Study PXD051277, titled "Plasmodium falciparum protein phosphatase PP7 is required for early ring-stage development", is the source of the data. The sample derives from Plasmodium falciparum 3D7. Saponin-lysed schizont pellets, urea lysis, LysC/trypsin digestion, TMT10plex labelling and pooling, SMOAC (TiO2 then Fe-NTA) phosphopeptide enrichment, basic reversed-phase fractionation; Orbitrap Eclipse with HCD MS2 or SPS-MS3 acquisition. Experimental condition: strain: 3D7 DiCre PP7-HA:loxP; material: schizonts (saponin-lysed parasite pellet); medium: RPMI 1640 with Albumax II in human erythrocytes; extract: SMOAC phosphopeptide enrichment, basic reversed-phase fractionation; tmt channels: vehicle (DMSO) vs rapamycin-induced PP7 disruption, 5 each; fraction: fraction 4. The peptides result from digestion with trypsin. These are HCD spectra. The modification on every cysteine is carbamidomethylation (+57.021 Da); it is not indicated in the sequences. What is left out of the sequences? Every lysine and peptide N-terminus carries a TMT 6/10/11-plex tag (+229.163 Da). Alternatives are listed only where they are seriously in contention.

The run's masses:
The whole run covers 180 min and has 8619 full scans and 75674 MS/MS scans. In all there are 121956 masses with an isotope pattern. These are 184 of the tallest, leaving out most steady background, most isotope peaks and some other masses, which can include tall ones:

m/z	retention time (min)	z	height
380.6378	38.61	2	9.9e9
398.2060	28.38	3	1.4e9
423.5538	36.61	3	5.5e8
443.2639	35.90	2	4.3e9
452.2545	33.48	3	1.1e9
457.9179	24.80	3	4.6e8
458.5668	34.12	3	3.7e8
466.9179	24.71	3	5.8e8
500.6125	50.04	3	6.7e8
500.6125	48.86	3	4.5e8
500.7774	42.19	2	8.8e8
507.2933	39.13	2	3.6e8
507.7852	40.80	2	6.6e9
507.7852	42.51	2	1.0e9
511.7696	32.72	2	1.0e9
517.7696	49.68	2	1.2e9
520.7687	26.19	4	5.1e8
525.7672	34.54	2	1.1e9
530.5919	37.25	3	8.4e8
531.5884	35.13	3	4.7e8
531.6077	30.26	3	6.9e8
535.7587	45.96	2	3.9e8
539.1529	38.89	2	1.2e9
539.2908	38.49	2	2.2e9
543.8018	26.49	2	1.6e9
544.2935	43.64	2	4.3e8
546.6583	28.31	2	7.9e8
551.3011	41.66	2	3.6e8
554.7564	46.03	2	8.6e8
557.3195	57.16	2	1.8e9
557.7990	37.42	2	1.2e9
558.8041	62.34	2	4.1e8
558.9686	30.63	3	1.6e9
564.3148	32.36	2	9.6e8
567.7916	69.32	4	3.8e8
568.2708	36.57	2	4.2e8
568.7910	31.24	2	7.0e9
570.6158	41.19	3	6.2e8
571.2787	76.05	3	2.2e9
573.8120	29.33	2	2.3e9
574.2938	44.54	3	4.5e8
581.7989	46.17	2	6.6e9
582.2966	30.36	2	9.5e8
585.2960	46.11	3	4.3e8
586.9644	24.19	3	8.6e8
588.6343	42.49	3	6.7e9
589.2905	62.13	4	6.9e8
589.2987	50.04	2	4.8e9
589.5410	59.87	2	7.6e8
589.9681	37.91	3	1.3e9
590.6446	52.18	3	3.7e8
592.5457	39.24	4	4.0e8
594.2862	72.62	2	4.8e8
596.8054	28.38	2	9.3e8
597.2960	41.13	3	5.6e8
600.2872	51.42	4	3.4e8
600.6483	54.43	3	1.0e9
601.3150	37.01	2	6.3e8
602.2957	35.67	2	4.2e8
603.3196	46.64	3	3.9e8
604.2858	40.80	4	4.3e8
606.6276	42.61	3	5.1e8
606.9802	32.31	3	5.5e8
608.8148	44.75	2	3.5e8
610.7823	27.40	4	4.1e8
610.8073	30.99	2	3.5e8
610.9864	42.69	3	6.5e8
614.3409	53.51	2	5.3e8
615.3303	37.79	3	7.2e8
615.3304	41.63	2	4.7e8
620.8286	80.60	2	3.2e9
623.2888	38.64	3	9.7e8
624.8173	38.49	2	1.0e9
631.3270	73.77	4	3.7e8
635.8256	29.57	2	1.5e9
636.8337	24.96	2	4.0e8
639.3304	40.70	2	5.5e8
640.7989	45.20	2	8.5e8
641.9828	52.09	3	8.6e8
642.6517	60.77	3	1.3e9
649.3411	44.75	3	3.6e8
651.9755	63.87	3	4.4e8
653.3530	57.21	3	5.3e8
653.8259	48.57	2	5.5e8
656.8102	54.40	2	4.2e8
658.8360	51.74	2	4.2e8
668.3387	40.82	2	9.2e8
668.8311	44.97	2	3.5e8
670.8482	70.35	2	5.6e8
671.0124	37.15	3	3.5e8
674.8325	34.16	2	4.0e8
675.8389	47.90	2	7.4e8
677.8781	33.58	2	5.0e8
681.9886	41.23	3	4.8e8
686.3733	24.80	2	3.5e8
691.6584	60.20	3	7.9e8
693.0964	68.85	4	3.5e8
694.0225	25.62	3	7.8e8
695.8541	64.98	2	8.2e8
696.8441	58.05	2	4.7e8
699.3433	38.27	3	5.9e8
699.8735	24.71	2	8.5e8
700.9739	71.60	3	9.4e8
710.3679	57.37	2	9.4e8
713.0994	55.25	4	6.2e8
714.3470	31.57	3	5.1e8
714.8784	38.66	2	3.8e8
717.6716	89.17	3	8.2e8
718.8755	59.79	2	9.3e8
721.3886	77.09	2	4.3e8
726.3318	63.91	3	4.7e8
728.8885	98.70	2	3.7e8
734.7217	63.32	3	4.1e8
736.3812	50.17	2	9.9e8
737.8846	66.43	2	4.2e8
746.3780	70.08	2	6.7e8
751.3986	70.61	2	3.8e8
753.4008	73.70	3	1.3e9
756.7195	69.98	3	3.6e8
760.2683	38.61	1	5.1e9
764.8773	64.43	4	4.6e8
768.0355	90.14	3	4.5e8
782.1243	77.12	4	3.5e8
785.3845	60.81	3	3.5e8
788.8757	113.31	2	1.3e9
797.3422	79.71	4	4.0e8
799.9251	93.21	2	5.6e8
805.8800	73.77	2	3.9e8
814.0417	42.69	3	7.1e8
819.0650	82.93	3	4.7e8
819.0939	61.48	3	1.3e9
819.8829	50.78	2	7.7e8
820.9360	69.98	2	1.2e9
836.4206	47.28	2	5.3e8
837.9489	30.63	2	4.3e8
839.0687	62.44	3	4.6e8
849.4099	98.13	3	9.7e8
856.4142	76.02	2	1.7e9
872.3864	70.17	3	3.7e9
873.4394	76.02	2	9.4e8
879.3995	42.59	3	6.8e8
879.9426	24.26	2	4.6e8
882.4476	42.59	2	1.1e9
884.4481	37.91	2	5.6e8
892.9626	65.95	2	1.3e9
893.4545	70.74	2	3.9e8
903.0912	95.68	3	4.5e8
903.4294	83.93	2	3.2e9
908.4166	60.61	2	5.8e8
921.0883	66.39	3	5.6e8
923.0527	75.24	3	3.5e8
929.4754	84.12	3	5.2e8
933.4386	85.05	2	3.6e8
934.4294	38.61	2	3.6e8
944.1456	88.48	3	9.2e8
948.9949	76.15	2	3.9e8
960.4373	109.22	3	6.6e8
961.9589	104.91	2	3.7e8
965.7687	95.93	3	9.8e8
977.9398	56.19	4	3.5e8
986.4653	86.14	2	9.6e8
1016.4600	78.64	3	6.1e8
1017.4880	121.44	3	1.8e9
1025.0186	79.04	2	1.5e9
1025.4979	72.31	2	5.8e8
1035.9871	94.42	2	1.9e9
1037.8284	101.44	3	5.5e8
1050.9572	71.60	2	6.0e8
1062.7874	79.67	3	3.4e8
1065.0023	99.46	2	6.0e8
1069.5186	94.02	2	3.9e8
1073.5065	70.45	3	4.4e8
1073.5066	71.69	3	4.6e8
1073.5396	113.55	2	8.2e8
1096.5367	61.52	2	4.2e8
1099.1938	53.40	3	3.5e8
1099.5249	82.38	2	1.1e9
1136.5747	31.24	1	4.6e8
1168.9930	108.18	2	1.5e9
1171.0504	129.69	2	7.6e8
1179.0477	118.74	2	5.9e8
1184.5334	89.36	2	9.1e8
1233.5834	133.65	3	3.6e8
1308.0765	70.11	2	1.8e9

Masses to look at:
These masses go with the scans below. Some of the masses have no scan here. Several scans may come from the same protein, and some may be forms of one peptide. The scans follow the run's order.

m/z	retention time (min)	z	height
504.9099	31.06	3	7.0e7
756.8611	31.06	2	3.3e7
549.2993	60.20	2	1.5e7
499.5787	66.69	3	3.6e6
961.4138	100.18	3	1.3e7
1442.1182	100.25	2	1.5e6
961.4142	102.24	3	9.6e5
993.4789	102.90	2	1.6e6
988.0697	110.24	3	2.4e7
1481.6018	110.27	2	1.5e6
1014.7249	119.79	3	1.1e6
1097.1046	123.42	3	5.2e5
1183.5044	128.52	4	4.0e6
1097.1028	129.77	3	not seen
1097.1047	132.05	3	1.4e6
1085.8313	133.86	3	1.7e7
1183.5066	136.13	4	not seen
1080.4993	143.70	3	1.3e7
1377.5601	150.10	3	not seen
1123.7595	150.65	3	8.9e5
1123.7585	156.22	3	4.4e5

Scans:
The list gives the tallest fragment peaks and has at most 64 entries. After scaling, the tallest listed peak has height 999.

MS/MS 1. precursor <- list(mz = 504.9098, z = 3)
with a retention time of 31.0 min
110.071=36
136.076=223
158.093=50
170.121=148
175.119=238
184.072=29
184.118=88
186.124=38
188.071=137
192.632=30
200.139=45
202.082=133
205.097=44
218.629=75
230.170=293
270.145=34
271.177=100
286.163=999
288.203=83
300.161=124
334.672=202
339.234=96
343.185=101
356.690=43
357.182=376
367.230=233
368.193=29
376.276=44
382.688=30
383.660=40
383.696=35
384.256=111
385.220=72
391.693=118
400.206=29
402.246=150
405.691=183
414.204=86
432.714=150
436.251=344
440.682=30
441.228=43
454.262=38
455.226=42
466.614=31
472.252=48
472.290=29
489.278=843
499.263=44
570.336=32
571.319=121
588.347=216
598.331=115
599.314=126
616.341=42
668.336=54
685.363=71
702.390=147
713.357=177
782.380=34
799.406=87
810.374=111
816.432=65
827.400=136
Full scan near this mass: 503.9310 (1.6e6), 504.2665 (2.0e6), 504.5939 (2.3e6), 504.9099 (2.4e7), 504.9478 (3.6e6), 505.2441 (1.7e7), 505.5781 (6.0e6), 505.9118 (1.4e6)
Matched peaks: 110.071 = Imm-H; 136.076 = Imm-Y; 158.093 = y1-NH3; 175.119 = y1; 184.072 = internal-SN-H2O; 184.118 = b1²⁺; 202.082 = internal-SN; 218.629 = b2-H3PO4²⁺; 230.170 = whole tag; 271.177 = y2-NH3; 286.163 = y5-NH3²⁺; 288.203 = y2; 300.161 = b3-H3PO4²⁺; 339.234 = a1; 343.185 = y6-NH3²⁺; 357.182 = b4-H3PO4²⁺; 367.230 = b1; 385.220 = y3-NH3; 400.206 = y7-NH3²⁺; 402.246 = y3; 414.204 = b5-H3PO4²⁺; 436.251 = b2-H3PO4; 472.252 = prec-H3PO4³⁺; 489.278 = y4; 570.336 = y5-H2O; 571.319 = y5-NH3; 588.347 = y5; 599.314 = b3-H3PO4; 685.363 = y6-NH3; 702.390 = y6; 713.357 = b4-H3PO4; 799.406 = y7-NH3; 816.432 = y7; 827.400 = b5-H3PO4
Ranked matches:
1. HS[Phospho]YNNVSNIR, 0.99
From: Sodium/hydrogen exchanger (PF3D7_1303500, Q8IET0)

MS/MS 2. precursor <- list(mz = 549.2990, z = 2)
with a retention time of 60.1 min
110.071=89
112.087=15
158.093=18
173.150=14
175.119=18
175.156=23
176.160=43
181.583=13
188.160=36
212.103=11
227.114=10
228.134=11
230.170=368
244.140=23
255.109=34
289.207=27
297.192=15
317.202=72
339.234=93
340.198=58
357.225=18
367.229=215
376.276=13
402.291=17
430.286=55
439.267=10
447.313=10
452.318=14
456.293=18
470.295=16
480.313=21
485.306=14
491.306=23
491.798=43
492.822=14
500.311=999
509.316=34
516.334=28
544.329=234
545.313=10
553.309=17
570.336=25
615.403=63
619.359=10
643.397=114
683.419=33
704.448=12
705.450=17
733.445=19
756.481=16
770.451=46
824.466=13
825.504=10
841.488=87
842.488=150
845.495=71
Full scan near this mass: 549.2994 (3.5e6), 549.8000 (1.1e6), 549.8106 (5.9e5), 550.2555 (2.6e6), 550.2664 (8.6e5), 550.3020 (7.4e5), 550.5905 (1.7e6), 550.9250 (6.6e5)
Matched peaks: 112.087 = Imm-R-NH3; 158.093 = y1-NH3; 175.119 = y1; 228.134 = internal-LN; 230.170 = whole tag; 244.140 = y2-H3PO4; 289.207 = a1; 317.202 = b1; 357.225 = y3-H3PO4; 402.291 = a2; 430.286 = b2; 456.293 = y4-H3PO4; 500.311 = prec-H3PO4²⁺; 516.334 = a3; 544.329 = b3; 570.336 = y5-H3PO4; 615.403 = a4; 643.397 = b4; 683.419 = y6-H3PO4; 756.481 = b5; 825.504 = b6-H3PO4
Ranked matches:
1. SLNVIS[Phospho]R, 0.45
2. SLNVLS[Phospho]R, 0.45
From: Sodium/hydrogen exchanger (PF3D7_1303500, Q8IET0)

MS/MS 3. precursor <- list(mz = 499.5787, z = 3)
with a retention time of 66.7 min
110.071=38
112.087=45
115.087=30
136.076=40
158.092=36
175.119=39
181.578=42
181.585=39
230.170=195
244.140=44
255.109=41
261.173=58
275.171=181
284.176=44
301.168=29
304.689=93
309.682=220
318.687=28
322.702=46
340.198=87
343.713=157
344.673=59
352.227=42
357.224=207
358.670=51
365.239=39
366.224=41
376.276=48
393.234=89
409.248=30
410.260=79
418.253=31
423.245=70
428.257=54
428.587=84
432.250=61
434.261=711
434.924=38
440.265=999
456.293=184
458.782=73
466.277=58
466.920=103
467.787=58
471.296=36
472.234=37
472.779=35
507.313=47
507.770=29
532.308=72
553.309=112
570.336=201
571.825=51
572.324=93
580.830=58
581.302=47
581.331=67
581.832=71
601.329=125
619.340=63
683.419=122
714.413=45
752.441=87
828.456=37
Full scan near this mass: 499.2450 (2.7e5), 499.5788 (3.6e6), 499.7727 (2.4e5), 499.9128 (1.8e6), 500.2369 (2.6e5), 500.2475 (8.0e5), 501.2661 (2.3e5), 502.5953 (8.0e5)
Matched peaks: 112.087 = Imm-R-NH3; 136.076 = Imm-Y; 158.092 = y1-NH3; 175.119 = y1; 230.170 = whole tag; 244.140 = y2-H3PO4; 275.171 = b2²⁺; 309.682 = b3-H3PO4²⁺; 357.224 = y3-H3PO4; 358.670 = b3²⁺; 365.239 = a1; 366.224 = b4-H3PO4²⁺; 393.234 = b1; 423.245 = b5-H3PO4²⁺; 456.293 = y4-H3PO4; 466.920 = prec-H3PO4³⁺; 472.234 = b5²⁺; 472.779 = b6-H3PO4²⁺; 532.308 = b2-NH3; 570.336 = y5-H3PO4; 683.419 = y6-H3PO4
Ranked matches:
1. YRS[Phospho]LNVIS[Phospho]R, 0.50
2. YRS[Phospho]LNVLS[Phospho]R, 0.50
From: Sodium/hydrogen exchanger (PF3D7_1303500, Q8IET0)

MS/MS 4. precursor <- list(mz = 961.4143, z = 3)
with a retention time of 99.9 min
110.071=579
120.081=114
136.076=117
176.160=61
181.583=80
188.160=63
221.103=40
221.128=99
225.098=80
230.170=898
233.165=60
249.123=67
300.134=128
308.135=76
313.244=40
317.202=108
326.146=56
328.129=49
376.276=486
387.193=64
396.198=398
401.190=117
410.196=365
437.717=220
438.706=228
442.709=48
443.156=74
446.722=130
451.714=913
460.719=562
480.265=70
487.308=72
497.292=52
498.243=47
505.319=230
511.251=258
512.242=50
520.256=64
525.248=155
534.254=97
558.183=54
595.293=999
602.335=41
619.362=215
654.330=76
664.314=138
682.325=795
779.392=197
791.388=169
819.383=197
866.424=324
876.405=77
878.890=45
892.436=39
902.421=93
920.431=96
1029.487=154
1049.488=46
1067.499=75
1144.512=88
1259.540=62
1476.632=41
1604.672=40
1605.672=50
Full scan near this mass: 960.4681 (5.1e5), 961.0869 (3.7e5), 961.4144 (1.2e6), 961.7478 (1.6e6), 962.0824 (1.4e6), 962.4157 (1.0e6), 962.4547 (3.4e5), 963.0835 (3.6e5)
Matched peaks: 110.071 = Imm-H; 120.081 = Imm-F; 136.076 = Imm-Y; 221.128 = internal-TF-CO; 225.098 = internal-SH; 230.170 = whole tag; 249.123 = internal-TF; 308.135 = internal-SHT-H2O; 317.202 = b1; 326.146 = internal-SHT; 376.276 = y1; 401.190 = b5-H2O²⁺; 410.196 = b5²⁺; 451.714 = b6-H2O²⁺; 460.719 = b6²⁺; 480.265 = b2; 487.308 = y2-H2O; 505.319 = y2; 525.248 = b7-H2O²⁺; 534.254 = b7²⁺; 595.293 = b3; 602.335 = y3-NH3; 619.362 = y3; 654.330 = a4; 664.314 = b4-H2O; 682.325 = b4; 779.392 = y4; 791.388 = a5; 819.383 = b5; 866.424 = y5; 892.436 = a6; 902.421 = b6-H2O; 920.431 = b6; 1029.487 = y6; 1049.488 = b7-H2O; 1067.499 = b7; 1144.512 = y7; 1259.540 = y8; 1476.632 = b10; 1604.672 = y11-H3PO4; 1605.672 = b11-H2O
Ranked matches:
1. SYDSHTFIES[Phospho]FDDYSCNEK, 0.98
From: Sodium/hydrogen exchanger (PF3D7_1303500, Q8IET0)

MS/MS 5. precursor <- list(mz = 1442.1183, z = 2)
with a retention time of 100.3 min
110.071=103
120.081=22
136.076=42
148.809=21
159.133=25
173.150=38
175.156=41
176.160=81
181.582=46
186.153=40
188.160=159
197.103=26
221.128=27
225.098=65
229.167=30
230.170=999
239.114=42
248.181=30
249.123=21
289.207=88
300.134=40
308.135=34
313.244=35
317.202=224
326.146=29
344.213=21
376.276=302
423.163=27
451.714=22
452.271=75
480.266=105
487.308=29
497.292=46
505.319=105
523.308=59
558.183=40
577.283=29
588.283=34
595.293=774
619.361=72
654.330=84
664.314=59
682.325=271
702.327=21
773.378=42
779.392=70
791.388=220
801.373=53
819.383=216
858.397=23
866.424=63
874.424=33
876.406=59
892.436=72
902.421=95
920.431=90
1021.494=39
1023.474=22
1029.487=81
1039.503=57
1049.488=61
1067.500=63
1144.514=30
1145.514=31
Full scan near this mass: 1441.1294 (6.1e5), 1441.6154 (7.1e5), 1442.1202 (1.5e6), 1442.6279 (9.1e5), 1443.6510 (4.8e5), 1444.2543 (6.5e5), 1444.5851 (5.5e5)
Matched peaks: 110.071 = Imm-H; 120.081 = Imm-F; 136.076 = Imm-Y; 197.103 = internal-SH-CO; 221.128 = internal-TF-CO; 225.098 = internal-SH; 230.170 = whole tag; 239.114 = internal-HT; 249.123 = internal-TF; 289.207 = a1; 308.135 = internal-SHT-H2O; 317.202 = b1; 326.146 = internal-SHT; 376.276 = y1; 452.271 = a2; 480.266 = b2; 487.308 = y2-H2O; 505.319 = y2; 577.283 = b3-H2O; 595.293 = b3; 619.361 = y3; 654.330 = a4; 664.314 = b4-H2O; 682.325 = b4; 779.392 = y4; 791.388 = a5; 801.373 = b5-H2O; 819.383 = b5; 866.424 = y5; 892.436 = a6; 902.421 = b6-H2O; 920.431 = b6; 1029.487 = y6; 1039.503 = a7; 1049.488 = b7-H2O; 1067.500 = b7; 1144.514 = y7; 1145.514 = y7+i
Ranked matches:
1. SYDSHTFIES[Phospho]FDDYSCNEK selected as M+1, 0.98
From: Sodium/hydrogen exchanger (PF3D7_1303500, Q8IET0)

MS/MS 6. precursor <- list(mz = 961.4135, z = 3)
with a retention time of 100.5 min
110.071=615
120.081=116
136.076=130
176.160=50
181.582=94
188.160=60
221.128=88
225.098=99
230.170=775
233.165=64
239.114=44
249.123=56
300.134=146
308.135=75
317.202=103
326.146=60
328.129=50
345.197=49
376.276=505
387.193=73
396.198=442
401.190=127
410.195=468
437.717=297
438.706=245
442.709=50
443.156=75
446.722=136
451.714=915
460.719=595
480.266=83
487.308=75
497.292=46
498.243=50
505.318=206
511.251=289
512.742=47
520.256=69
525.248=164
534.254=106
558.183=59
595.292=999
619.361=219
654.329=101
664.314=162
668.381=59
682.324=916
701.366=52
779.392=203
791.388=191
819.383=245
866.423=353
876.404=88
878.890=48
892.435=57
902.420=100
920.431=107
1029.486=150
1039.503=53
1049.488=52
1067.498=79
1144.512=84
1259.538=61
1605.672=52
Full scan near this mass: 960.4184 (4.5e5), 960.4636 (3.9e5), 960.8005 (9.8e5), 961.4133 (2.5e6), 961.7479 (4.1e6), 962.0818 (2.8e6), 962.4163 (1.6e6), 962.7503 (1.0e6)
Same precursor as scan 4. The peaks in common include that scan's y1, y2, y3, y4, y5, y6, y7 and y8.
Matched peaks: 110.071 = Imm-H; 120.081 = Imm-F; 136.076 = Imm-Y; 221.128 = internal-TF-CO; 225.098 = internal-SH; 230.170 = whole tag; 239.114 = internal-HT; 249.123 = internal-TF; 308.135 = internal-SHT-H2O; 317.202 = b1; 326.146 = internal-SHT; 376.276 = y1; 401.190 = b5-H2O²⁺; 410.195 = b5²⁺; 451.714 = b6-H2O²⁺; 460.719 = b6²⁺; 480.266 = b2; 487.308 = y2-H2O; 505.318 = y2; 525.248 = b7-H2O²⁺; 534.254 = b7²⁺; 595.292 = b3; 619.361 = y3; 654.329 = a4; 664.314 = b4-H2O; 682.324 = b4; 779.392 = y4; 791.388 = a5; 819.383 = b5; 866.423 = y5; 892.435 = a6; 902.420 = b6-H2O; 920.431 = b6; 1029.486 = y6; 1039.503 = a7; 1049.488 = b7-H2O; 1067.498 = b7; 1144.512 = y7; 1259.538 = y8; 1605.672 = b11-H2O
Ranked matches:
1. SYDSHTFIES[Phospho]FDDYSCNEK, 0.98
From: Sodium/hydrogen exchanger (PF3D7_1303500, Q8IET0)

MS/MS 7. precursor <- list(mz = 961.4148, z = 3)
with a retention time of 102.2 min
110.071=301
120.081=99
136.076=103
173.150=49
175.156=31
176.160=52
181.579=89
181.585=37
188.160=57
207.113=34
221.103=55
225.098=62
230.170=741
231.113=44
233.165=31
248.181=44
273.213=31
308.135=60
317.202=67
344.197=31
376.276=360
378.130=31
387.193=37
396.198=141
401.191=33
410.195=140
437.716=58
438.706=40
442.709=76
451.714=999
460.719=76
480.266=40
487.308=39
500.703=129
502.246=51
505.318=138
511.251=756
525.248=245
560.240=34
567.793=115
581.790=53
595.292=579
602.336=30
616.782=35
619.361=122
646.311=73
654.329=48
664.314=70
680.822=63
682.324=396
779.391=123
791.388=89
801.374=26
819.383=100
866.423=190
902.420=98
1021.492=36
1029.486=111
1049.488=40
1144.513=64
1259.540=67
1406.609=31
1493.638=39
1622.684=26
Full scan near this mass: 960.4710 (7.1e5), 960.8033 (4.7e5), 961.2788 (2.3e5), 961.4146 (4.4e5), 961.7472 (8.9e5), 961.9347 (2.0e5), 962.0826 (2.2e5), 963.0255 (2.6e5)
The same precursor as scan 4, but 2 min later. A modification may sit on another residue here, which would move the fragments between the two sites. The peaks in common include that scan's y1, y2, y3, y4, y5, y6, y7 and y8.
Matched peaks: 110.071 = Imm-H; 120.081 = Imm-F; 136.076 = Imm-Y; 225.098 = internal-SH; 230.170 = whole tag; 317.202 = b1; 376.276 = y1; 378.130 = internal-FDD; 401.191 = b5-H2O²⁺; 410.195 = b5²⁺; 451.714 = b6-H3PO4²⁺; 480.266 = b2; 487.308 = y2-H2O; 500.703 = b6²⁺; 505.318 = y2; 525.248 = b7-H3PO4²⁺; 581.790 = b8-H3PO4²⁺; 595.292 = b3; 602.336 = y3-NH3; 619.361 = y3; 646.311 = b9-H3PO4²⁺; 654.329 = a4; 664.314 = b4-H2O; 682.324 = b4; 779.391 = y4; 791.388 = a5; 801.374 = b5-H2O; 819.383 = b5; 866.423 = y5; 902.420 = b6-H3PO4; 1029.486 = y6; 1049.488 = b7-H3PO4; 1144.513 = y7; 1259.540 = y8; 1406.609 = y9; 1493.638 = y10; 1622.684 = y11
Ranked matches:
1. SYDSHT[Phospho]FIESFDDYSCNEK, 0.99
From: Sodium/hydrogen exchanger (PF3D7_1303500, Q8IET0)

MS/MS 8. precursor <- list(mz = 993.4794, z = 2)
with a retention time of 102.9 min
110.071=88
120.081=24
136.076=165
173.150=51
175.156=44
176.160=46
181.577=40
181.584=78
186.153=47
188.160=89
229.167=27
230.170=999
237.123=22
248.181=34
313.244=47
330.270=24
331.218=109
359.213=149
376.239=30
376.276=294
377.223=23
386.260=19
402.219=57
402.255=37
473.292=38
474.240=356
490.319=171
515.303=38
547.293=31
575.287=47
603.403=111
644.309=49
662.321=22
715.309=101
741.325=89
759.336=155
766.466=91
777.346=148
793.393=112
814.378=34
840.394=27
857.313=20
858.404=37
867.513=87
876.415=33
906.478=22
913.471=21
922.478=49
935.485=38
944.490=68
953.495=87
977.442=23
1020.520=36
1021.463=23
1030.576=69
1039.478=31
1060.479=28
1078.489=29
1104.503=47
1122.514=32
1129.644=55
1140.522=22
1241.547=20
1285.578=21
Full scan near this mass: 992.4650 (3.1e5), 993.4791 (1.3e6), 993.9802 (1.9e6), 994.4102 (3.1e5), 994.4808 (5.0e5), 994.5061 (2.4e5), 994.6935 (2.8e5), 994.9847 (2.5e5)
Matched peaks: 136.076 = Imm-Y; 230.170 = whole tag; 331.218 = a1; 359.213 = b1; 376.276 = y1; 473.292 = y2-NH3; 474.240 = b2; 490.319 = y2; 547.293 = a3; 575.287 = b3; 603.403 = y3; 644.309 = b4-H3PO4; 759.336 = b5-H3PO4; 766.466 = y4; 814.378 = y11²⁺; 857.313 = b5; 858.404 = b6-H3PO4; 867.513 = y5; 944.490 = prec-H3PO4²⁺; 1021.463 = b7-H3PO4; 1030.576 = y6; 1122.514 = b8-H3PO4; 1129.644 = y7; 1285.578 = b9-H3PO4
Ranked matches:
1. EDTS[Phospho]DVYTYLNK, 0.90
2. EDTSDVYT[Phospho]YLNK, 0.05
From: Sodium/hydrogen exchanger (PF3D7_1303500, Q8IET0)

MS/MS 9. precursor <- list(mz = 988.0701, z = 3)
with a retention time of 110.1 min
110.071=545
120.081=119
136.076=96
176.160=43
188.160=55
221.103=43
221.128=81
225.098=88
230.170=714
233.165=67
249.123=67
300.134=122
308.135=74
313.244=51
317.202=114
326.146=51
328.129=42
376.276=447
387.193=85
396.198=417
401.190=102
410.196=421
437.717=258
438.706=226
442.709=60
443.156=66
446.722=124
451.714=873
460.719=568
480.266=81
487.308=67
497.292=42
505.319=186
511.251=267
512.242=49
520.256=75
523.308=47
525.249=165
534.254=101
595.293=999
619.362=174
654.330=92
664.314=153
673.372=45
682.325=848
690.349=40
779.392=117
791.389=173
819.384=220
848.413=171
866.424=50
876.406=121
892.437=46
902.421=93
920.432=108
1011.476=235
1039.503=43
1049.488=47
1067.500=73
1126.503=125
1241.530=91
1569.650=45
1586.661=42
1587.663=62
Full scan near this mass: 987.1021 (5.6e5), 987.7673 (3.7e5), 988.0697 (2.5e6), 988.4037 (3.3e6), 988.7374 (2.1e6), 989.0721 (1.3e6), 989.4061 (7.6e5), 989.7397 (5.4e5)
Against scan 7, this peptide measures about 79.97 Da heavier. Shared peaks include scan 7's b3, b4, b5, b5²⁺, y1, y2, y3 and y4.
Matched peaks: 110.071 = Imm-H; 120.081 = Imm-F; 136.076 = Imm-Y; 221.128 = internal-TF-CO; 225.098 = internal-SH; 230.170 = whole tag; 249.123 = internal-TF; 308.135 = internal-SHT-H2O; 317.202 = b1; 326.146 = internal-SHT; 376.276 = y1; 401.190 = b5-H2O²⁺; 410.196 = b5²⁺; 451.714 = b6-H2O²⁺; 460.719 = b6²⁺; 480.266 = b2; 487.308 = y2-H2O; 505.319 = y2; 525.249 = b7-H2O²⁺; 534.254 = b7²⁺; 595.293 = b3; 619.362 = y3; 654.330 = a4; 664.314 = b4-H2O; 682.325 = b4; 779.392 = y4; 791.389 = a5; 819.384 = b5; 848.413 = y5-H3PO4; 892.437 = a6; 902.421 = b6-H2O; 920.432 = b6; 1011.476 = y6-H3PO4; 1039.503 = a7; 1049.488 = b7-H2O; 1067.500 = b7; 1126.503 = y7-H3PO4; 1241.530 = y8-H3PO4
Ranked matches:
1. SYDSHTFIES[Phospho]FDDYS[Phospho]CNEK, 0.98
From: Sodium/hydrogen exchanger (PF3D7_1303500, Q8IET0)

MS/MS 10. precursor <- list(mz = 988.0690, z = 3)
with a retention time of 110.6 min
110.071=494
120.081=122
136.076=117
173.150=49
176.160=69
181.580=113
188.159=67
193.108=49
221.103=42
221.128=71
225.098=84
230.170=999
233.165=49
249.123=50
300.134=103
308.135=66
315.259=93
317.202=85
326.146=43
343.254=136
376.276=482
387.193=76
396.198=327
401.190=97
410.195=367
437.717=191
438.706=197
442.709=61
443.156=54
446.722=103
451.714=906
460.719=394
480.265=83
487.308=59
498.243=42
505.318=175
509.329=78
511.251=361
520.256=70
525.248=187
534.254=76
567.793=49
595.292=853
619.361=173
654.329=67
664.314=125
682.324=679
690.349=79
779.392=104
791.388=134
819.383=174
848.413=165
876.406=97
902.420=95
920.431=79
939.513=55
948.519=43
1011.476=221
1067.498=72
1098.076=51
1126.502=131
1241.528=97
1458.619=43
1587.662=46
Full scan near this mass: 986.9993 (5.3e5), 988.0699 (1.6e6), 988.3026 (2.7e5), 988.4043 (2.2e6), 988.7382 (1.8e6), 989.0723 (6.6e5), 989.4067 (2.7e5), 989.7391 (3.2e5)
Same precursor as scan 9. Shared peaks include scan 9's b6, b6²⁺, b7, b7²⁺, y1, y2, y3 and y4.
Matched peaks: 110.071 = Imm-H; 120.081 = Imm-F; 136.076 = Imm-Y; 221.128 = internal-TF-CO; 225.098 = internal-SH; 230.170 = whole tag; 249.123 = internal-TF; 308.135 = internal-SHT-H2O; 317.202 = b1; 326.146 = internal-SHT; 376.276 = y1; 401.190 = b5-H2O²⁺; 410.195 = b5²⁺; 451.714 = b6-H2O²⁺; 460.719 = b6²⁺; 480.265 = b2; 487.308 = y2-H2O; 505.318 = y2; 525.248 = b7-H2O²⁺; 534.254 = b7²⁺; 595.292 = b3; 619.361 = y3; 654.329 = a4; 664.314 = b4-H2O; 682.324 = b4; 779.392 = y4; 791.388 = a5; 819.383 = b5; 848.413 = y5-H3PO4; 902.420 = b6-H2O; 920.431 = b6; 1011.476 = y6-H3PO4; 1067.498 = b7; 1126.502 = y7-H3PO4; 1241.528 = y8-H3PO4; 1458.619 = b10-H2O
Ranked matches:
1. SYDSHTFIES[Phospho]FDDYS[Phospho]CNEK, 0.98
From: Sodium/hydrogen exchanger (PF3D7_1303500, Q8IET0)

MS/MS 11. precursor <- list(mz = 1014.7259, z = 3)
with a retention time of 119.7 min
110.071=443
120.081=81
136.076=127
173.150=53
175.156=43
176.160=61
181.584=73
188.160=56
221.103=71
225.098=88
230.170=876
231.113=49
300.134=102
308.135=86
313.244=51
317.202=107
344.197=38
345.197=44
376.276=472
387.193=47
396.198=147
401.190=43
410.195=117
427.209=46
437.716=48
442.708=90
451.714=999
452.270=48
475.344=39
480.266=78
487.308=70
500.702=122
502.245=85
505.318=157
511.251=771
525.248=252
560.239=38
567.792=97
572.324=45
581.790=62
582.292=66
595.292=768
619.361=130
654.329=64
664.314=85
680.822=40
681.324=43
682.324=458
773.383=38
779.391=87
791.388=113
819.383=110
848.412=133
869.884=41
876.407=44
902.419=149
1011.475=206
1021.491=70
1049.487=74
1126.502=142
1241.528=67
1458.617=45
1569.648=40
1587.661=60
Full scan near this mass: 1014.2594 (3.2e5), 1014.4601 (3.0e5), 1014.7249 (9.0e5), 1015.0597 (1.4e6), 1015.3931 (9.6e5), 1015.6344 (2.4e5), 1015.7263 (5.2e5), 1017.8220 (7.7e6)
Relative to scan 9, this peptide measures about 79.97 Da heavier. Shared peaks include that scan's b3, b4, b5, b5²⁺, y1, y2, y3 and y4. Shifted by that mass, divided by the ion's charge: that scan's b6²⁺ to 500.702.
Matched peaks: 110.071 = Imm-H; 120.081 = Imm-F; 136.076 = Imm-Y; 225.098 = internal-SH; 230.170 = whole tag; 317.202 = b1; 376.276 = y1; 401.190 = b5-H2O²⁺; 410.195 = b5²⁺; 451.714 = b6-H3PO4²⁺; 452.270 = a2; 480.266 = b2; 487.308 = y2-H2O; 500.702 = b6²⁺; 505.318 = y2; 525.248 = b7-H3PO4²⁺; 581.790 = b8-H3PO4²⁺; 582.292 = b8-H3PO4²⁺+i; 595.292 = b3; 619.361 = y3; 654.329 = a4; 664.314 = b4-H2O; 682.324 = b4; 779.391 = y4; 791.388 = a5; 819.383 = b5; 848.412 = y5-H3PO4; 902.419 = b6-H3PO4; 1011.475 = y6-H3PO4; 1049.487 = b7-H3PO4; 1126.502 = y7-H3PO4; 1241.528 = y8-H3PO4; 1458.617 = b10-H3PO4
Ranked matches:
1. SYDSHT[Phospho]FIES[Phospho]FDDYS[Phospho]CNEK, 0.99
From: Sodium/hydrogen exchanger (PF3D7_1303500, Q8IET0)

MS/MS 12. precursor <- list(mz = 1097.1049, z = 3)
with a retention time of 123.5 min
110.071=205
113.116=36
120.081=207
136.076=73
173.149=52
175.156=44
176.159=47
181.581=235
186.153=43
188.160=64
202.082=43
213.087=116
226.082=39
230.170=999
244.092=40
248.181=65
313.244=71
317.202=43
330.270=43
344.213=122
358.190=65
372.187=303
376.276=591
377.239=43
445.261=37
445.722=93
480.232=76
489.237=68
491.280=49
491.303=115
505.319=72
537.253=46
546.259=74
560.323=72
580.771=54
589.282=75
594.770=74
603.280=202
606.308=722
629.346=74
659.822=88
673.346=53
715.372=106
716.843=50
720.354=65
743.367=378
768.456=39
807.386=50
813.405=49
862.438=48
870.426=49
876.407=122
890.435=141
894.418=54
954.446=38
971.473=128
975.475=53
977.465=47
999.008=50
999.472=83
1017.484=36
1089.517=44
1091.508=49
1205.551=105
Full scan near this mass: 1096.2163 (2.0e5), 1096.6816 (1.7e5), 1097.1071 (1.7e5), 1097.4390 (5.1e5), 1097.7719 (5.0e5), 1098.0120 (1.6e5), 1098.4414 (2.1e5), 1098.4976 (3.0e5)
Matched peaks: 110.071 = Imm-H; 120.081 = Imm-F; 202.082 = internal-SN; 226.082 = internal-NE-H2O; 230.170 = whole tag; 244.092 = internal-NE; 344.213 = b1; 372.187 = b4²⁺; 376.276 = y1; 445.722 = b5²⁺; 480.232 = b6-H2O²⁺; 489.237 = b6²⁺; 491.280 = b2; 491.303 = y2; 537.253 = b7-H2O²⁺; 546.259 = b7²⁺; 560.323 = y3-H3PO4; 589.282 = b3-NH3; 594.770 = b8-NH3²⁺; 603.280 = b8²⁺; 606.308 = b3; 659.822 = b9²⁺; 715.372 = a4; 716.843 = b10²⁺; 720.354 = y4-H3PO4; 743.367 = b4; 807.386 = y5-H3PO4; 862.438 = a5; 890.435 = b5; 977.465 = b6; 1091.508 = b7; 1205.551 = b8
Ranked matches:
1. NFDHFSNNLNEFT[Phospho]DNVS[Phospho]SCS[Phospho]DK, 0.75
2. NFDHFSNNLNEFTDNVS[Phospho]S[Phospho]CS[Phospho]DK, 0.10
3. NFDHFSNNLNEFT[Phospho]DNVS[Phospho]S[Phospho]CSDK, 0.05
From: Sodium/hydrogen exchanger (PF3D7_1303500, Q8IET0)

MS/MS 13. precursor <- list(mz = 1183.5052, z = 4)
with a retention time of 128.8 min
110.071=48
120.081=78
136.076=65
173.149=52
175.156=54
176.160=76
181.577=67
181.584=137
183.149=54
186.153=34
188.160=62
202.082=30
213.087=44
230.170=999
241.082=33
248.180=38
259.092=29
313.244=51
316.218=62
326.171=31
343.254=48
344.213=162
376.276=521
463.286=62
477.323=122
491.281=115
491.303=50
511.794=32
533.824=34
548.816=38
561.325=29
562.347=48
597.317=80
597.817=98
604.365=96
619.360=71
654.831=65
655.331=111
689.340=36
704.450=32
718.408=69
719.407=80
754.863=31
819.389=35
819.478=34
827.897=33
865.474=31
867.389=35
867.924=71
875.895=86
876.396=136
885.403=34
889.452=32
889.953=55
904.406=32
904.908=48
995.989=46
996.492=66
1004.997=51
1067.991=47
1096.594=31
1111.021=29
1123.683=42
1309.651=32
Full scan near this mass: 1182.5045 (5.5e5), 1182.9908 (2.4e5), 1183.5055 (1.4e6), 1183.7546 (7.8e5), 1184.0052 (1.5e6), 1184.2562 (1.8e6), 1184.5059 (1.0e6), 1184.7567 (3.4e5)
Matched peaks: 120.081 = Imm-F; 230.170 = whole tag; 316.218 = a1; 326.171 = internal-PID; 344.213 = b1; 376.276 = y1; 463.286 = a2; 491.281 = b2; 491.303 = y2; 562.347 = y5²⁺; 597.317 = b8²⁺; 597.817 = b8²⁺+i; 604.365 = b3; 619.360 = y3; 654.831 = b9²⁺; 689.340 = b10-H3PO4²⁺; 718.408 = b4; 865.474 = b5; 875.895 = b13-H3PO4²⁺; 876.396 = b13-H3PO4²⁺+i; 904.406 = b14-H3PO4²⁺; 904.908 = b14-H3PO4²⁺+i; 1123.683 = y5
Ranked matches:
1. NFLNFRGDDS[Phospho]EEDGPIDNS[Phospho]NPDS[Phospho]SEEEEFKQDK, 0.30
2. NFLNFRGDDS[Phospho]EEDGPIDNSNPDS[Phospho]S[Phospho]EEEEFKQDK, 0.30
3. NFLNFRGDDS[Phospho]EEDGPIDNS[Phospho]NPDSS[Phospho]EEEEFKQDK, 0.25
From: Sodium/hydrogen exchanger (PF3D7_1303500, Q8IET0)

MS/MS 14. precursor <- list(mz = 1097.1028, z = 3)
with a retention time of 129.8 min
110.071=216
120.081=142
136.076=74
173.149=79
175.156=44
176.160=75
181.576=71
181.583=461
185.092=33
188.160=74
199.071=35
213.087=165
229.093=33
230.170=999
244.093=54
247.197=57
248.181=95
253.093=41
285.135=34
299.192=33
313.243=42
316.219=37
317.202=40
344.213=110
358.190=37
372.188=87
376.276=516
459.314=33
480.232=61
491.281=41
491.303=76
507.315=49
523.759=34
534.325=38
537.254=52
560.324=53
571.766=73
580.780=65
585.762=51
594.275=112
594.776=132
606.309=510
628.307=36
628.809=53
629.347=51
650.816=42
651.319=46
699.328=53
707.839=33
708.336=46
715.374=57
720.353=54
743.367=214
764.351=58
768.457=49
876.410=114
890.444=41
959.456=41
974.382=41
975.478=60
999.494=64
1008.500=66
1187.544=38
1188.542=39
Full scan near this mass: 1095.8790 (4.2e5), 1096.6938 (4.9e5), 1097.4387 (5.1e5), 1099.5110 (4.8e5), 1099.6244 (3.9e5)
Matched peaks: 110.071 = Imm-H; 120.081 = Imm-F; 230.170 = whole tag; 316.219 = a1; 344.213 = b1; 372.188 = b4²⁺; 376.276 = y1; 480.232 = b6-H3PO4²⁺; 491.281 = b2; 491.303 = y2; 537.254 = b7-H3PO4²⁺; 560.324 = y3-H3PO4; 594.275 = b8-H3PO4²⁺; 594.776 = b8-H3PO4²⁺+i; 606.309 = b3; 650.816 = b9-H3PO4²⁺; 651.319 = b9-H3PO4²⁺+i; 707.839 = b10-H3PO4²⁺; 708.336 = b10-H3PO4²⁺+i; 715.374 = a4; 720.353 = y4-H3PO4; 743.367 = b4; 890.444 = b5; 959.456 = b6-H3PO4; 974.382 = y6-H3PO4; 1187.544 = b8-H3PO4; 1188.542 = b8-H3PO4+i
Ranked matches:
1. NFDHFS[Phospho]NNLNEFTDNVSS[Phospho]CS[Phospho]DK, 0.50
2. NFDHFS[Phospho]NNLNEFTDNVS[Phospho]SCS[Phospho]DK, 0.40
From: Sodium/hydrogen exchanger (PF3D7_1303500, Q8IET0)

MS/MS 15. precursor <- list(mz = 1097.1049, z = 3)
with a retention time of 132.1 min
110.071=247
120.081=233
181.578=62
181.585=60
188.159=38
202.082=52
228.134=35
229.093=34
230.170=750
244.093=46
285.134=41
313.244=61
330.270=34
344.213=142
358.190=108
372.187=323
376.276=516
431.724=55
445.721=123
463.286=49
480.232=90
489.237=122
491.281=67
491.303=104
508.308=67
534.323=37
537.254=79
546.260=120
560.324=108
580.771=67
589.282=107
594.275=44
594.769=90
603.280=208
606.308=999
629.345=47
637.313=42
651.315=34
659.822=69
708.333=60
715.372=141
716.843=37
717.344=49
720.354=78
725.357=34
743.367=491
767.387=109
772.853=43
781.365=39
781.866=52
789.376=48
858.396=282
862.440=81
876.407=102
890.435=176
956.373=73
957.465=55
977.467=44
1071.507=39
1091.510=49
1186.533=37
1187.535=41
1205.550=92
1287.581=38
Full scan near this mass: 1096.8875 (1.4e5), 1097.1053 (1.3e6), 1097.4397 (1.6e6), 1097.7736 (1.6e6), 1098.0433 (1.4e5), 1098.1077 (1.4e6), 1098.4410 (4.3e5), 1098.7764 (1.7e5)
Matched peaks: 110.071 = Imm-H; 120.081 = Imm-F; 202.082 = internal-SN; 228.134 = internal-NL; 229.093 = internal-NN; 230.170 = whole tag; 244.093 = internal-NE; 285.134 = internal-HF; 344.213 = b1; 372.187 = b4²⁺; 376.276 = y1; 445.721 = b5²⁺; 463.286 = a2; 480.232 = b6-H2O²⁺; 489.237 = b6²⁺; 491.281 = b2; 491.303 = y2; 537.254 = b7-H2O²⁺; 546.260 = b7²⁺; 560.324 = y3-H3PO4; 589.282 = b3-NH3; 594.275 = b8-H2O²⁺; 594.769 = b8-NH3²⁺; 603.280 = b8²⁺; 606.308 = b3; 651.315 = b9-NH3²⁺; 659.822 = b9²⁺; 708.333 = b10-NH3²⁺; 715.372 = a4; 716.843 = b10²⁺; 717.344 = b10²⁺+i; 720.354 = y4-H3PO4; 725.357 = b4-H2O; 743.367 = b4; 772.853 = b11-NH3²⁺; 781.365 = b11²⁺; 781.866 = b11²⁺+i; 862.440 = a5; 890.435 = b5; 977.467 = b6; 1091.510 = b7; 1187.535 = b8-H2O; 1205.550 = b8
Ranked matches:
1. NFDHFSNNLNEFTDNVS[Phospho]S[Phospho]CS[Phospho]DK, 0.55
2. NFDHFSNNLNEFT[Phospho]DNVSS[Phospho]CS[Phospho]DK, 0.20
3. NFDHFSNNLNEFT[Phospho]DNVS[Phospho]SCS[Phospho]DK, 0.20
From: Sodium/hydrogen exchanger (PF3D7_1303500, Q8IET0)

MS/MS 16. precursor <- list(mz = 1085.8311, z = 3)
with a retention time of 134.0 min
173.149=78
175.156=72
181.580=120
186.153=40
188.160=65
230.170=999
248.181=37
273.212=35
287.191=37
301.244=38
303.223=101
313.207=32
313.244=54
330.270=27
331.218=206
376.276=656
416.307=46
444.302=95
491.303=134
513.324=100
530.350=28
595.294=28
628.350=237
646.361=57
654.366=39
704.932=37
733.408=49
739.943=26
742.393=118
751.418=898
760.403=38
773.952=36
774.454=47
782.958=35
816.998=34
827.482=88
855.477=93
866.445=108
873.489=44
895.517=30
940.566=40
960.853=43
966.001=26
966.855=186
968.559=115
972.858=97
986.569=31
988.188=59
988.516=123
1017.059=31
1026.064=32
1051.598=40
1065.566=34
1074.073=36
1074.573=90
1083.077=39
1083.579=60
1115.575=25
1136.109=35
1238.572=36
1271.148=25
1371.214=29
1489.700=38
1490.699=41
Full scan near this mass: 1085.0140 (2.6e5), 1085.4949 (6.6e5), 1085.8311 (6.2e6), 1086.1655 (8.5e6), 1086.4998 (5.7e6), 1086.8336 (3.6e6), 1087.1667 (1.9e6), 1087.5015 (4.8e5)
Matched peaks: no ion series assigned
Ranked matches: no peptide assigned

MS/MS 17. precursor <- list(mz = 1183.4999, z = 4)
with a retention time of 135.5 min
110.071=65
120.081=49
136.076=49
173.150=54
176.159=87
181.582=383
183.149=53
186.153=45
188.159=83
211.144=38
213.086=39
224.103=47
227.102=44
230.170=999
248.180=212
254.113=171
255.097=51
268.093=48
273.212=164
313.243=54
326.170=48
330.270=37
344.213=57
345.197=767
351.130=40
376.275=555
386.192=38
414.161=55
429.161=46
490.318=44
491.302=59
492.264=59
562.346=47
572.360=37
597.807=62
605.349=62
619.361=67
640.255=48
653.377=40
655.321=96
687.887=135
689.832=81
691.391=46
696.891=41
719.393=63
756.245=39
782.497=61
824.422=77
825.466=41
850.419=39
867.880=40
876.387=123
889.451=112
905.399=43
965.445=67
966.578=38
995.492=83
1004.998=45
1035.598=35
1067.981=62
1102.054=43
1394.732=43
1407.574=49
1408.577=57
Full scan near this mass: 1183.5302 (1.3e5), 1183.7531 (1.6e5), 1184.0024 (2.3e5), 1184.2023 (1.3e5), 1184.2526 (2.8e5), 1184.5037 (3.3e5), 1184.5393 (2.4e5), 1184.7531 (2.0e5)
Matched peaks: 120.081 = Imm-F; 230.170 = whole tag; 344.213 = b1; 376.275 = y1; 491.302 = y2; 562.346 = y5²⁺; 619.361 = y3; 691.391 = y7²⁺
Ranked matches:
1. NFLNFRGDDS[Phospho]EEDGPIDNS[Phospho]NPDS[Phospho]SEEEEFKQDK, 0.15
2. NFLNFRGDDSEEDGPIDNS[Phospho]NPDS[Phospho]S[Phospho]EEEEFKQDK, 0.15
3. NFLNFRGDDS[Phospho]EEDGPIDNSNPDS[Phospho]S[Phospho]EEEEFKQDK, 0.10
4. NFLNFRGDDS[Phospho]EEDGPIDNS[Phospho]NPDSS[Phospho]EEEEFKQDK, 0.10
From: Sodium/hydrogen exchanger (PF3D7_1303500, Q8IET0), if the peptide is right

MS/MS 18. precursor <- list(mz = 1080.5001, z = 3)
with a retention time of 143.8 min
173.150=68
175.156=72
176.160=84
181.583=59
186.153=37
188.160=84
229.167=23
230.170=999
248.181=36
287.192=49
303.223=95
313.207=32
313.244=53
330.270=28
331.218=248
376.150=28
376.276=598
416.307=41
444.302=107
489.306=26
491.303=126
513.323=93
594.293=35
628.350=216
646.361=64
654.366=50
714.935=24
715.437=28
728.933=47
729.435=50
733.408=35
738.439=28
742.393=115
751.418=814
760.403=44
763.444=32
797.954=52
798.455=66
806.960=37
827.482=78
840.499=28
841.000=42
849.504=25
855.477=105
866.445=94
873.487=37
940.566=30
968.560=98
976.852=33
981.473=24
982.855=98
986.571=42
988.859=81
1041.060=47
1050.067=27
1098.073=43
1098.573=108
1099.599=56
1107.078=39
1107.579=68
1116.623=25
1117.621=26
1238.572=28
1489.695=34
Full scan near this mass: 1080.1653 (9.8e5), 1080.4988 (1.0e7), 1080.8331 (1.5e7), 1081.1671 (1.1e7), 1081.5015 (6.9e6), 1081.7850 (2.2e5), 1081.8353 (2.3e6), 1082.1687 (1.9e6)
Matched peaks: no ion series assigned
Ranked matches: no peptide assigned

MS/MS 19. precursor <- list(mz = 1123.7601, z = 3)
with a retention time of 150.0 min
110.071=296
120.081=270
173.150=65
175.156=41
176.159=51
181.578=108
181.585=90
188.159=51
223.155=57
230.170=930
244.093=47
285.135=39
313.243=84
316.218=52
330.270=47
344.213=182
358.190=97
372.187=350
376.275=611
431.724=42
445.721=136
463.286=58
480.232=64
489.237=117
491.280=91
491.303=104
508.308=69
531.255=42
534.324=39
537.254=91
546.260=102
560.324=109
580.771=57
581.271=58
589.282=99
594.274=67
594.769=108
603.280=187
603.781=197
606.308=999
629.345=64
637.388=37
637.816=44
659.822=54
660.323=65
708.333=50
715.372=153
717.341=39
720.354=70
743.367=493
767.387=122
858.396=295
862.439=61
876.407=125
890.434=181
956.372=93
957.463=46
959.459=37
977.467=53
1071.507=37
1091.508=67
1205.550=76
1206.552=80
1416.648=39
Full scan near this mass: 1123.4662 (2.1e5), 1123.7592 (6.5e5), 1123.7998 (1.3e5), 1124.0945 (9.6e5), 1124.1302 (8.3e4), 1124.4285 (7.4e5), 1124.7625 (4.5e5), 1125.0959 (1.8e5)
Matched peaks: 110.071 = Imm-H; 120.081 = Imm-F; 230.170 = whole tag; 244.093 = internal-NE; 285.135 = internal-HF; 316.218 = a1; 344.213 = b1; 372.187 = b4²⁺; 376.275 = y1; 445.721 = b5²⁺; 463.286 = a2; 480.232 = b6-H2O²⁺; 489.237 = b6²⁺; 491.280 = b2; 491.303 = y2; 537.254 = b7-H2O²⁺; 546.260 = b7²⁺; 560.324 = y3-H3PO4; 589.282 = b3-NH3; 594.274 = b8-H2O²⁺; 594.769 = b8-NH3²⁺; 603.280 = b8²⁺; 603.781 = b8²⁺+i; 606.308 = b3; 659.822 = b9²⁺; 660.323 = b9²⁺+i; 708.333 = b10-NH3²⁺; 715.372 = a4; 720.354 = y4-H3PO4; 743.367 = b4; 862.439 = a5; 890.434 = b5; 959.459 = b6-H2O; 977.467 = b6; 1091.508 = b7; 1205.550 = b8; 1206.552 = b8+i
Ranked matches:
1. NFDHFSNNLNEFT[Phospho]DNVS[Phospho]S[Phospho]CS[Phospho]DK, 0.85
From: Sodium/hydrogen exchanger (PF3D7_1303500, Q8IET0)

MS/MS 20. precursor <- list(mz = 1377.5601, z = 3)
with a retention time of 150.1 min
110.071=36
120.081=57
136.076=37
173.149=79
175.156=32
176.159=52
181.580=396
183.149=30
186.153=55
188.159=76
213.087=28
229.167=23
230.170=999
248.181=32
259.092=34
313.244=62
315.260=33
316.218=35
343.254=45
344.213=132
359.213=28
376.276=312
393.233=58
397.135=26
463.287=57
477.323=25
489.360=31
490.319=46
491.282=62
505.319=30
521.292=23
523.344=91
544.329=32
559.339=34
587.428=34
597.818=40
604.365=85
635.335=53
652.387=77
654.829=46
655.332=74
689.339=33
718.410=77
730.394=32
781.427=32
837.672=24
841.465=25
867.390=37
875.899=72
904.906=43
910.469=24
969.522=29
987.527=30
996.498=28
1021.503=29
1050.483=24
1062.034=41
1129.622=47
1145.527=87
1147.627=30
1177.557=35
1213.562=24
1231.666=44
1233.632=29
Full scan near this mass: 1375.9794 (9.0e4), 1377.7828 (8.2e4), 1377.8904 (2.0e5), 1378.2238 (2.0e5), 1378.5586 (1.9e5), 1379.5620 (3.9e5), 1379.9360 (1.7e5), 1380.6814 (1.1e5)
Matched peaks: 120.081 = Imm-F; 230.170 = whole tag; 316.218 = a1; 344.213 = b1; 376.276 = y1; 463.287 = a2; 491.282 = b2; 523.344 = y2; 604.365 = b3; 652.387 = y3; 654.829 = b9²⁺; 655.332 = b9²⁺+i; 689.339 = b10-H3PO4²⁺; 718.410 = b4; 781.427 = y4; 875.899 = b13-H3PO4²⁺; 910.469 = y5; 1021.503 = y6-H2O
Ranked matches:
1. NFLNFRGDDS[Phospho]EEDGPIDNSNPDS[Phospho]S[Phospho]EEEEFK, 0.35
2. NFLNFRGDDS[Phospho]EEDGPIDNS[Phospho]NPDSS[Phospho]EEEEFK, 0.25
3. NFLNFRGDDS[Phospho]EEDGPIDNS[Phospho]NPDS[Phospho]SEEEEFK, 0.25
From: Sodium/hydrogen exchanger (PF3D7_1303500, Q8IET0)

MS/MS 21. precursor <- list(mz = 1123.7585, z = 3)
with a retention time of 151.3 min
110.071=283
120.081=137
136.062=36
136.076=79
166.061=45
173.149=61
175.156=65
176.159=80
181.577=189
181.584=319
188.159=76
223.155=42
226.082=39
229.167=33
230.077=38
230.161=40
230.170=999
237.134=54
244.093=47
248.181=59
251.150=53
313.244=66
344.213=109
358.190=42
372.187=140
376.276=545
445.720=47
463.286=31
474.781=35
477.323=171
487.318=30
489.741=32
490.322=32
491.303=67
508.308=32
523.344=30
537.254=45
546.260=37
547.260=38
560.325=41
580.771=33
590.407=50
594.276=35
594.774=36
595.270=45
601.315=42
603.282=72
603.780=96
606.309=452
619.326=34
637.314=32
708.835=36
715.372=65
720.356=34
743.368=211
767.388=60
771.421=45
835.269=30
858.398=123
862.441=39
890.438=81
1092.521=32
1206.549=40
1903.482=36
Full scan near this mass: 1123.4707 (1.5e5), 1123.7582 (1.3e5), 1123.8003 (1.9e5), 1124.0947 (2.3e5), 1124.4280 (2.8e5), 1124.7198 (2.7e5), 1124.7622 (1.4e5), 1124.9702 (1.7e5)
Matched peaks: 110.071 = Imm-H; 120.081 = Imm-F; 230.170 = whole tag; 344.213 = b1; 372.187 = b4²⁺; 376.276 = y1; 445.720 = b5²⁺; 463.286 = a2; 491.303 = y2; 537.254 = b7-H3PO4²⁺; 560.325 = y3-H3PO4; 594.276 = b8-H3PO4²⁺; 594.774 = b8-H3PO4²⁺+i; 595.270 = b8-H3PO4²⁺+2i; 606.309 = b3; 715.372 = a4; 720.356 = y4-H3PO4; 743.368 = b4; 862.441 = a5; 890.438 = b5
Ranked matches:
1. NFDHFS[Phospho]NNLNEFTDNVS[Phospho]S[Phospho]CS[Phospho]DK, 0.30
2. NFDHFSNNLNEFT[Phospho]DNVS[Phospho]S[Phospho]CS[Phospho]DK, 0.20
3. NFDHFS[Phospho]NNLNEFT[Phospho]DNVSS[Phospho]CS[Phospho]DK, 0.15
4. NFDHFS[Phospho]NNLNEFT[Phospho]DNVS[Phospho]SCS[Phospho]DK, 0.15
From: Sodium/hydrogen exchanger (PF3D7_1303500, Q8IET0)

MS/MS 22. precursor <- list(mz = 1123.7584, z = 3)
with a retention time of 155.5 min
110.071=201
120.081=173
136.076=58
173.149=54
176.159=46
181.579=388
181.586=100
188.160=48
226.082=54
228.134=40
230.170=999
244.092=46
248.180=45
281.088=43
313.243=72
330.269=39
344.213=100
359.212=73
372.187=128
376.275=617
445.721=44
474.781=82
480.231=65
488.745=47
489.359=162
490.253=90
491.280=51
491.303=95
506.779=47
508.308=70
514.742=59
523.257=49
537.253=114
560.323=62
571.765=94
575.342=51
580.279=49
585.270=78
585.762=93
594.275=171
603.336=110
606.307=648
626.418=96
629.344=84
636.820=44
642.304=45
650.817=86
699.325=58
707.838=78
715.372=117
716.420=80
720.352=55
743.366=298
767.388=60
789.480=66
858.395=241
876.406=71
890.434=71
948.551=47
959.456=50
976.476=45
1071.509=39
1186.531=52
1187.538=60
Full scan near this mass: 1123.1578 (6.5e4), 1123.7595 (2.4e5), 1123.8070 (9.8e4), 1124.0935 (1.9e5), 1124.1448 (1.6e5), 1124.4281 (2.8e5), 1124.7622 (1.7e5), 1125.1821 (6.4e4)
Matched peaks: 110.071 = Imm-H; 120.081 = Imm-F; 226.082 = internal-NE-H2O; 228.134 = internal-NL; 230.170 = whole tag; 244.092 = internal-NE; 344.213 = b1; 372.187 = b4²⁺; 376.275 = y1; 445.721 = b5²⁺; 480.231 = b6-H3PO4²⁺; 491.280 = b2; 491.303 = y2; 537.253 = b7-H3PO4²⁺; 560.323 = y3-H3PO4; 594.275 = b8-H3PO4²⁺; 606.307 = b3; 650.817 = b9-H3PO4²⁺; 707.838 = b10-H3PO4²⁺; 715.372 = a4; 720.352 = y4-H3PO4; 743.366 = b4; 890.434 = b5; 959.456 = b6-H3PO4; 1187.538 = b8-H3PO4
Ranked matches:
1. NFDHFS[Phospho]NNLNEFTDNVS[Phospho]S[Phospho]CS[Phospho]DK, 0.45
2. NFDHFS[Phospho]NNLNEFT[Phospho]DNVSS[Phospho]CS[Phospho]DK, 0.30
3. NFDHFS[Phospho]NNLNEFT[Phospho]DNVS[Phospho]SCS[Phospho]DK, 0.20
From: Sodium/hydrogen exchanger (PF3D7_1303500, Q8IET0)

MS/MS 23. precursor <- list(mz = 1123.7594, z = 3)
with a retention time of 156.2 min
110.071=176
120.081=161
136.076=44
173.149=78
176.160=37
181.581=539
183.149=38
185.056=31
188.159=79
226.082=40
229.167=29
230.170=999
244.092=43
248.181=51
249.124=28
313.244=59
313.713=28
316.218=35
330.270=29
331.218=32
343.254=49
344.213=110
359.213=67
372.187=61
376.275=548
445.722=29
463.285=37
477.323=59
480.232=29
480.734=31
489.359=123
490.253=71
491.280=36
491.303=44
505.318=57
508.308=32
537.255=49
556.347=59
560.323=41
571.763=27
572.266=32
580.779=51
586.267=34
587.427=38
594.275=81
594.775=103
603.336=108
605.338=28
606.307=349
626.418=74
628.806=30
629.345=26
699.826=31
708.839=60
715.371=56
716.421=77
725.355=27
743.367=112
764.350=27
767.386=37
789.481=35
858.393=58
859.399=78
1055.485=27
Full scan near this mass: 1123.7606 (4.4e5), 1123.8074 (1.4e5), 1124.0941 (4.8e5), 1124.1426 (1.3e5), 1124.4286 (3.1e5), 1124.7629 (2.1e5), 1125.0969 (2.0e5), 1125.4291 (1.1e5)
Matched peaks: 110.071 = Imm-H; 120.081 = Imm-F; 230.170 = whole tag; 316.218 = a1; 344.213 = b1; 372.187 = b4²⁺; 376.275 = y1; 445.722 = b5²⁺; 463.285 = a2; 480.232 = b6-H3PO4²⁺; 480.734 = b6-H3PO4²⁺+i; 491.280 = b2; 491.303 = y2; 537.255 = b7-H3PO4²⁺; 560.323 = y3-H3PO4; 594.275 = b8-H3PO4²⁺; 594.775 = b8-H3PO4²⁺+i; 606.307 = b3; 715.371 = a4; 725.355 = b4-H2O; 743.367 = b4
Ranked matches:
1. NFDHFS[Phospho]NNLNEFTDNVS[Phospho]S[Phospho]CS[Phospho]DK, 0.45
2. NFDHFS[Phospho]NNLNEFT[Phospho]DNVS[Phospho]SCS[Phospho]DK, 0.25
3. NFDHFS[Phospho]NNLNEFT[Phospho]DNVSS[Phospho]CS[Phospho]DK, 0.25
4. NFDHFS[Phospho]NNLNEFT[Phospho]DNVS[Phospho]S[Phospho]CSDK, 0.05
From: Sodium/hydrogen exchanger (PF3D7_1303500, Q8IET0)

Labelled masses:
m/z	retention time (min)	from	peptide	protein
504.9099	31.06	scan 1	HS[Phospho]YNNVSNIR	Sodium/hydrogen exchanger (Q8IET0)
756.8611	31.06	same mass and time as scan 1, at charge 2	HS[Phospho]YNNVSNIR	Sodium/hydrogen exchanger (Q8IET0)
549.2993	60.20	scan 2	SLNVIS[Phospho]R (I or L uncertain)	Sodium/hydrogen exchanger (Q8IET0)
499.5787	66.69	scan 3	YRS[Phospho]LNVIS[Phospho]R (I or L uncertain)	Sodium/hydrogen exchanger (Q8IET0)
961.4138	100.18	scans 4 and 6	SYDSHTFIES[Phospho]FDDYSCNEK	Sodium/hydrogen exchanger (Q8IET0)
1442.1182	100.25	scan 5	SYDSHTFIES[Phospho]FDDYSCNEK selected as M+1	Sodium/hydrogen exchanger (Q8IET0)
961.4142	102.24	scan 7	SYDSHT[Phospho]FIESFDDYSCNEK	Sodium/hydrogen exchanger (Q8IET0)
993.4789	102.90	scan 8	EDTS[Phospho]DVYTYLNK (site uncertain)	Sodium/hydrogen exchanger (Q8IET0)
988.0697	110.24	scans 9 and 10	SYDSHTFIES[Phospho]FDDYS[Phospho]CNEK	Sodium/hydrogen exchanger (Q8IET0)
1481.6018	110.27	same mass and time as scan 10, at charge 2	SYDSHTFIES[Phospho]FDDYS[Phospho]CNEK	Sodium/hydrogen exchanger (Q8IET0)
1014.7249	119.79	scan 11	SYDSHT[Phospho]FIES[Phospho]FDDYS[Phospho]CNEK	Sodium/hydrogen exchanger (Q8IET0)
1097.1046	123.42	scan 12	NFDHFSNNLNEFT[Phospho]DNVS[Phospho]SCS[Phospho]DK (site uncertain)	Sodium/hydrogen exchanger (Q8IET0)
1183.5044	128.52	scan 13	NFLNFRGDDS[Phospho]EEDGPIDNS[Phospho]NPDS[Phospho]SEEEEFKQDK (site uncertain)	Sodium/hydrogen exchanger (Q8IET0)
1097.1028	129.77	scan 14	NFDHFS[Phospho]NNLNEFTDNVSS[Phospho]CS[Phospho]DK (site uncertain)	Sodium/hydrogen exchanger (Q8IET0)
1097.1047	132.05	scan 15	NFDHFSNNLNEFTDNVS[Phospho]S[Phospho]CS[Phospho]DK (site uncertain)	Sodium/hydrogen exchanger (Q8IET0)
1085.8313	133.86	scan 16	not assigned	-
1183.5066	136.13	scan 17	NFLNFRGDDS[Phospho]EEDGPIDNS[Phospho]NPDS[Phospho]SEEEEFKQDK (only a guess)	Sodium/hydrogen exchanger (Q8IET0), if the peptide is right
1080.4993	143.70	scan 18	not assigned	-
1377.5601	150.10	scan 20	NFLNFRGDDS[Phospho]EEDGPIDNSNPDS[Phospho]S[Phospho]EEEEFK (site uncertain)	Sodium/hydrogen exchanger (Q8IET0)
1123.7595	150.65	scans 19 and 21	NFDHFSNNLNEFT[Phospho]DNVS[Phospho]S[Phospho]CS[Phospho]DK	Sodium/hydrogen exchanger (Q8IET0)
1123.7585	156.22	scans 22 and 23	NFDHFS[Phospho]NNLNEFTDNVS[Phospho]S[Phospho]CS[Phospho]DK (site uncertain)	Sodium/hydrogen exchanger (Q8IET0)

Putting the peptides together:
- Scans 1, 2, 3, 4, 5, 6, 7, 8, 9, 10, 11, 12, 13, 14, 15, 19, 20, 21, 22 and 23: 8 peptides of Sodium/hydrogen exchanger (PF3D7_1303500, Q8IET0). These scans cover residues 743-761, 927-948, 985-993, 1038-1059 and 1180-1212 of its 1920 residues. Scan 17 may belong here too.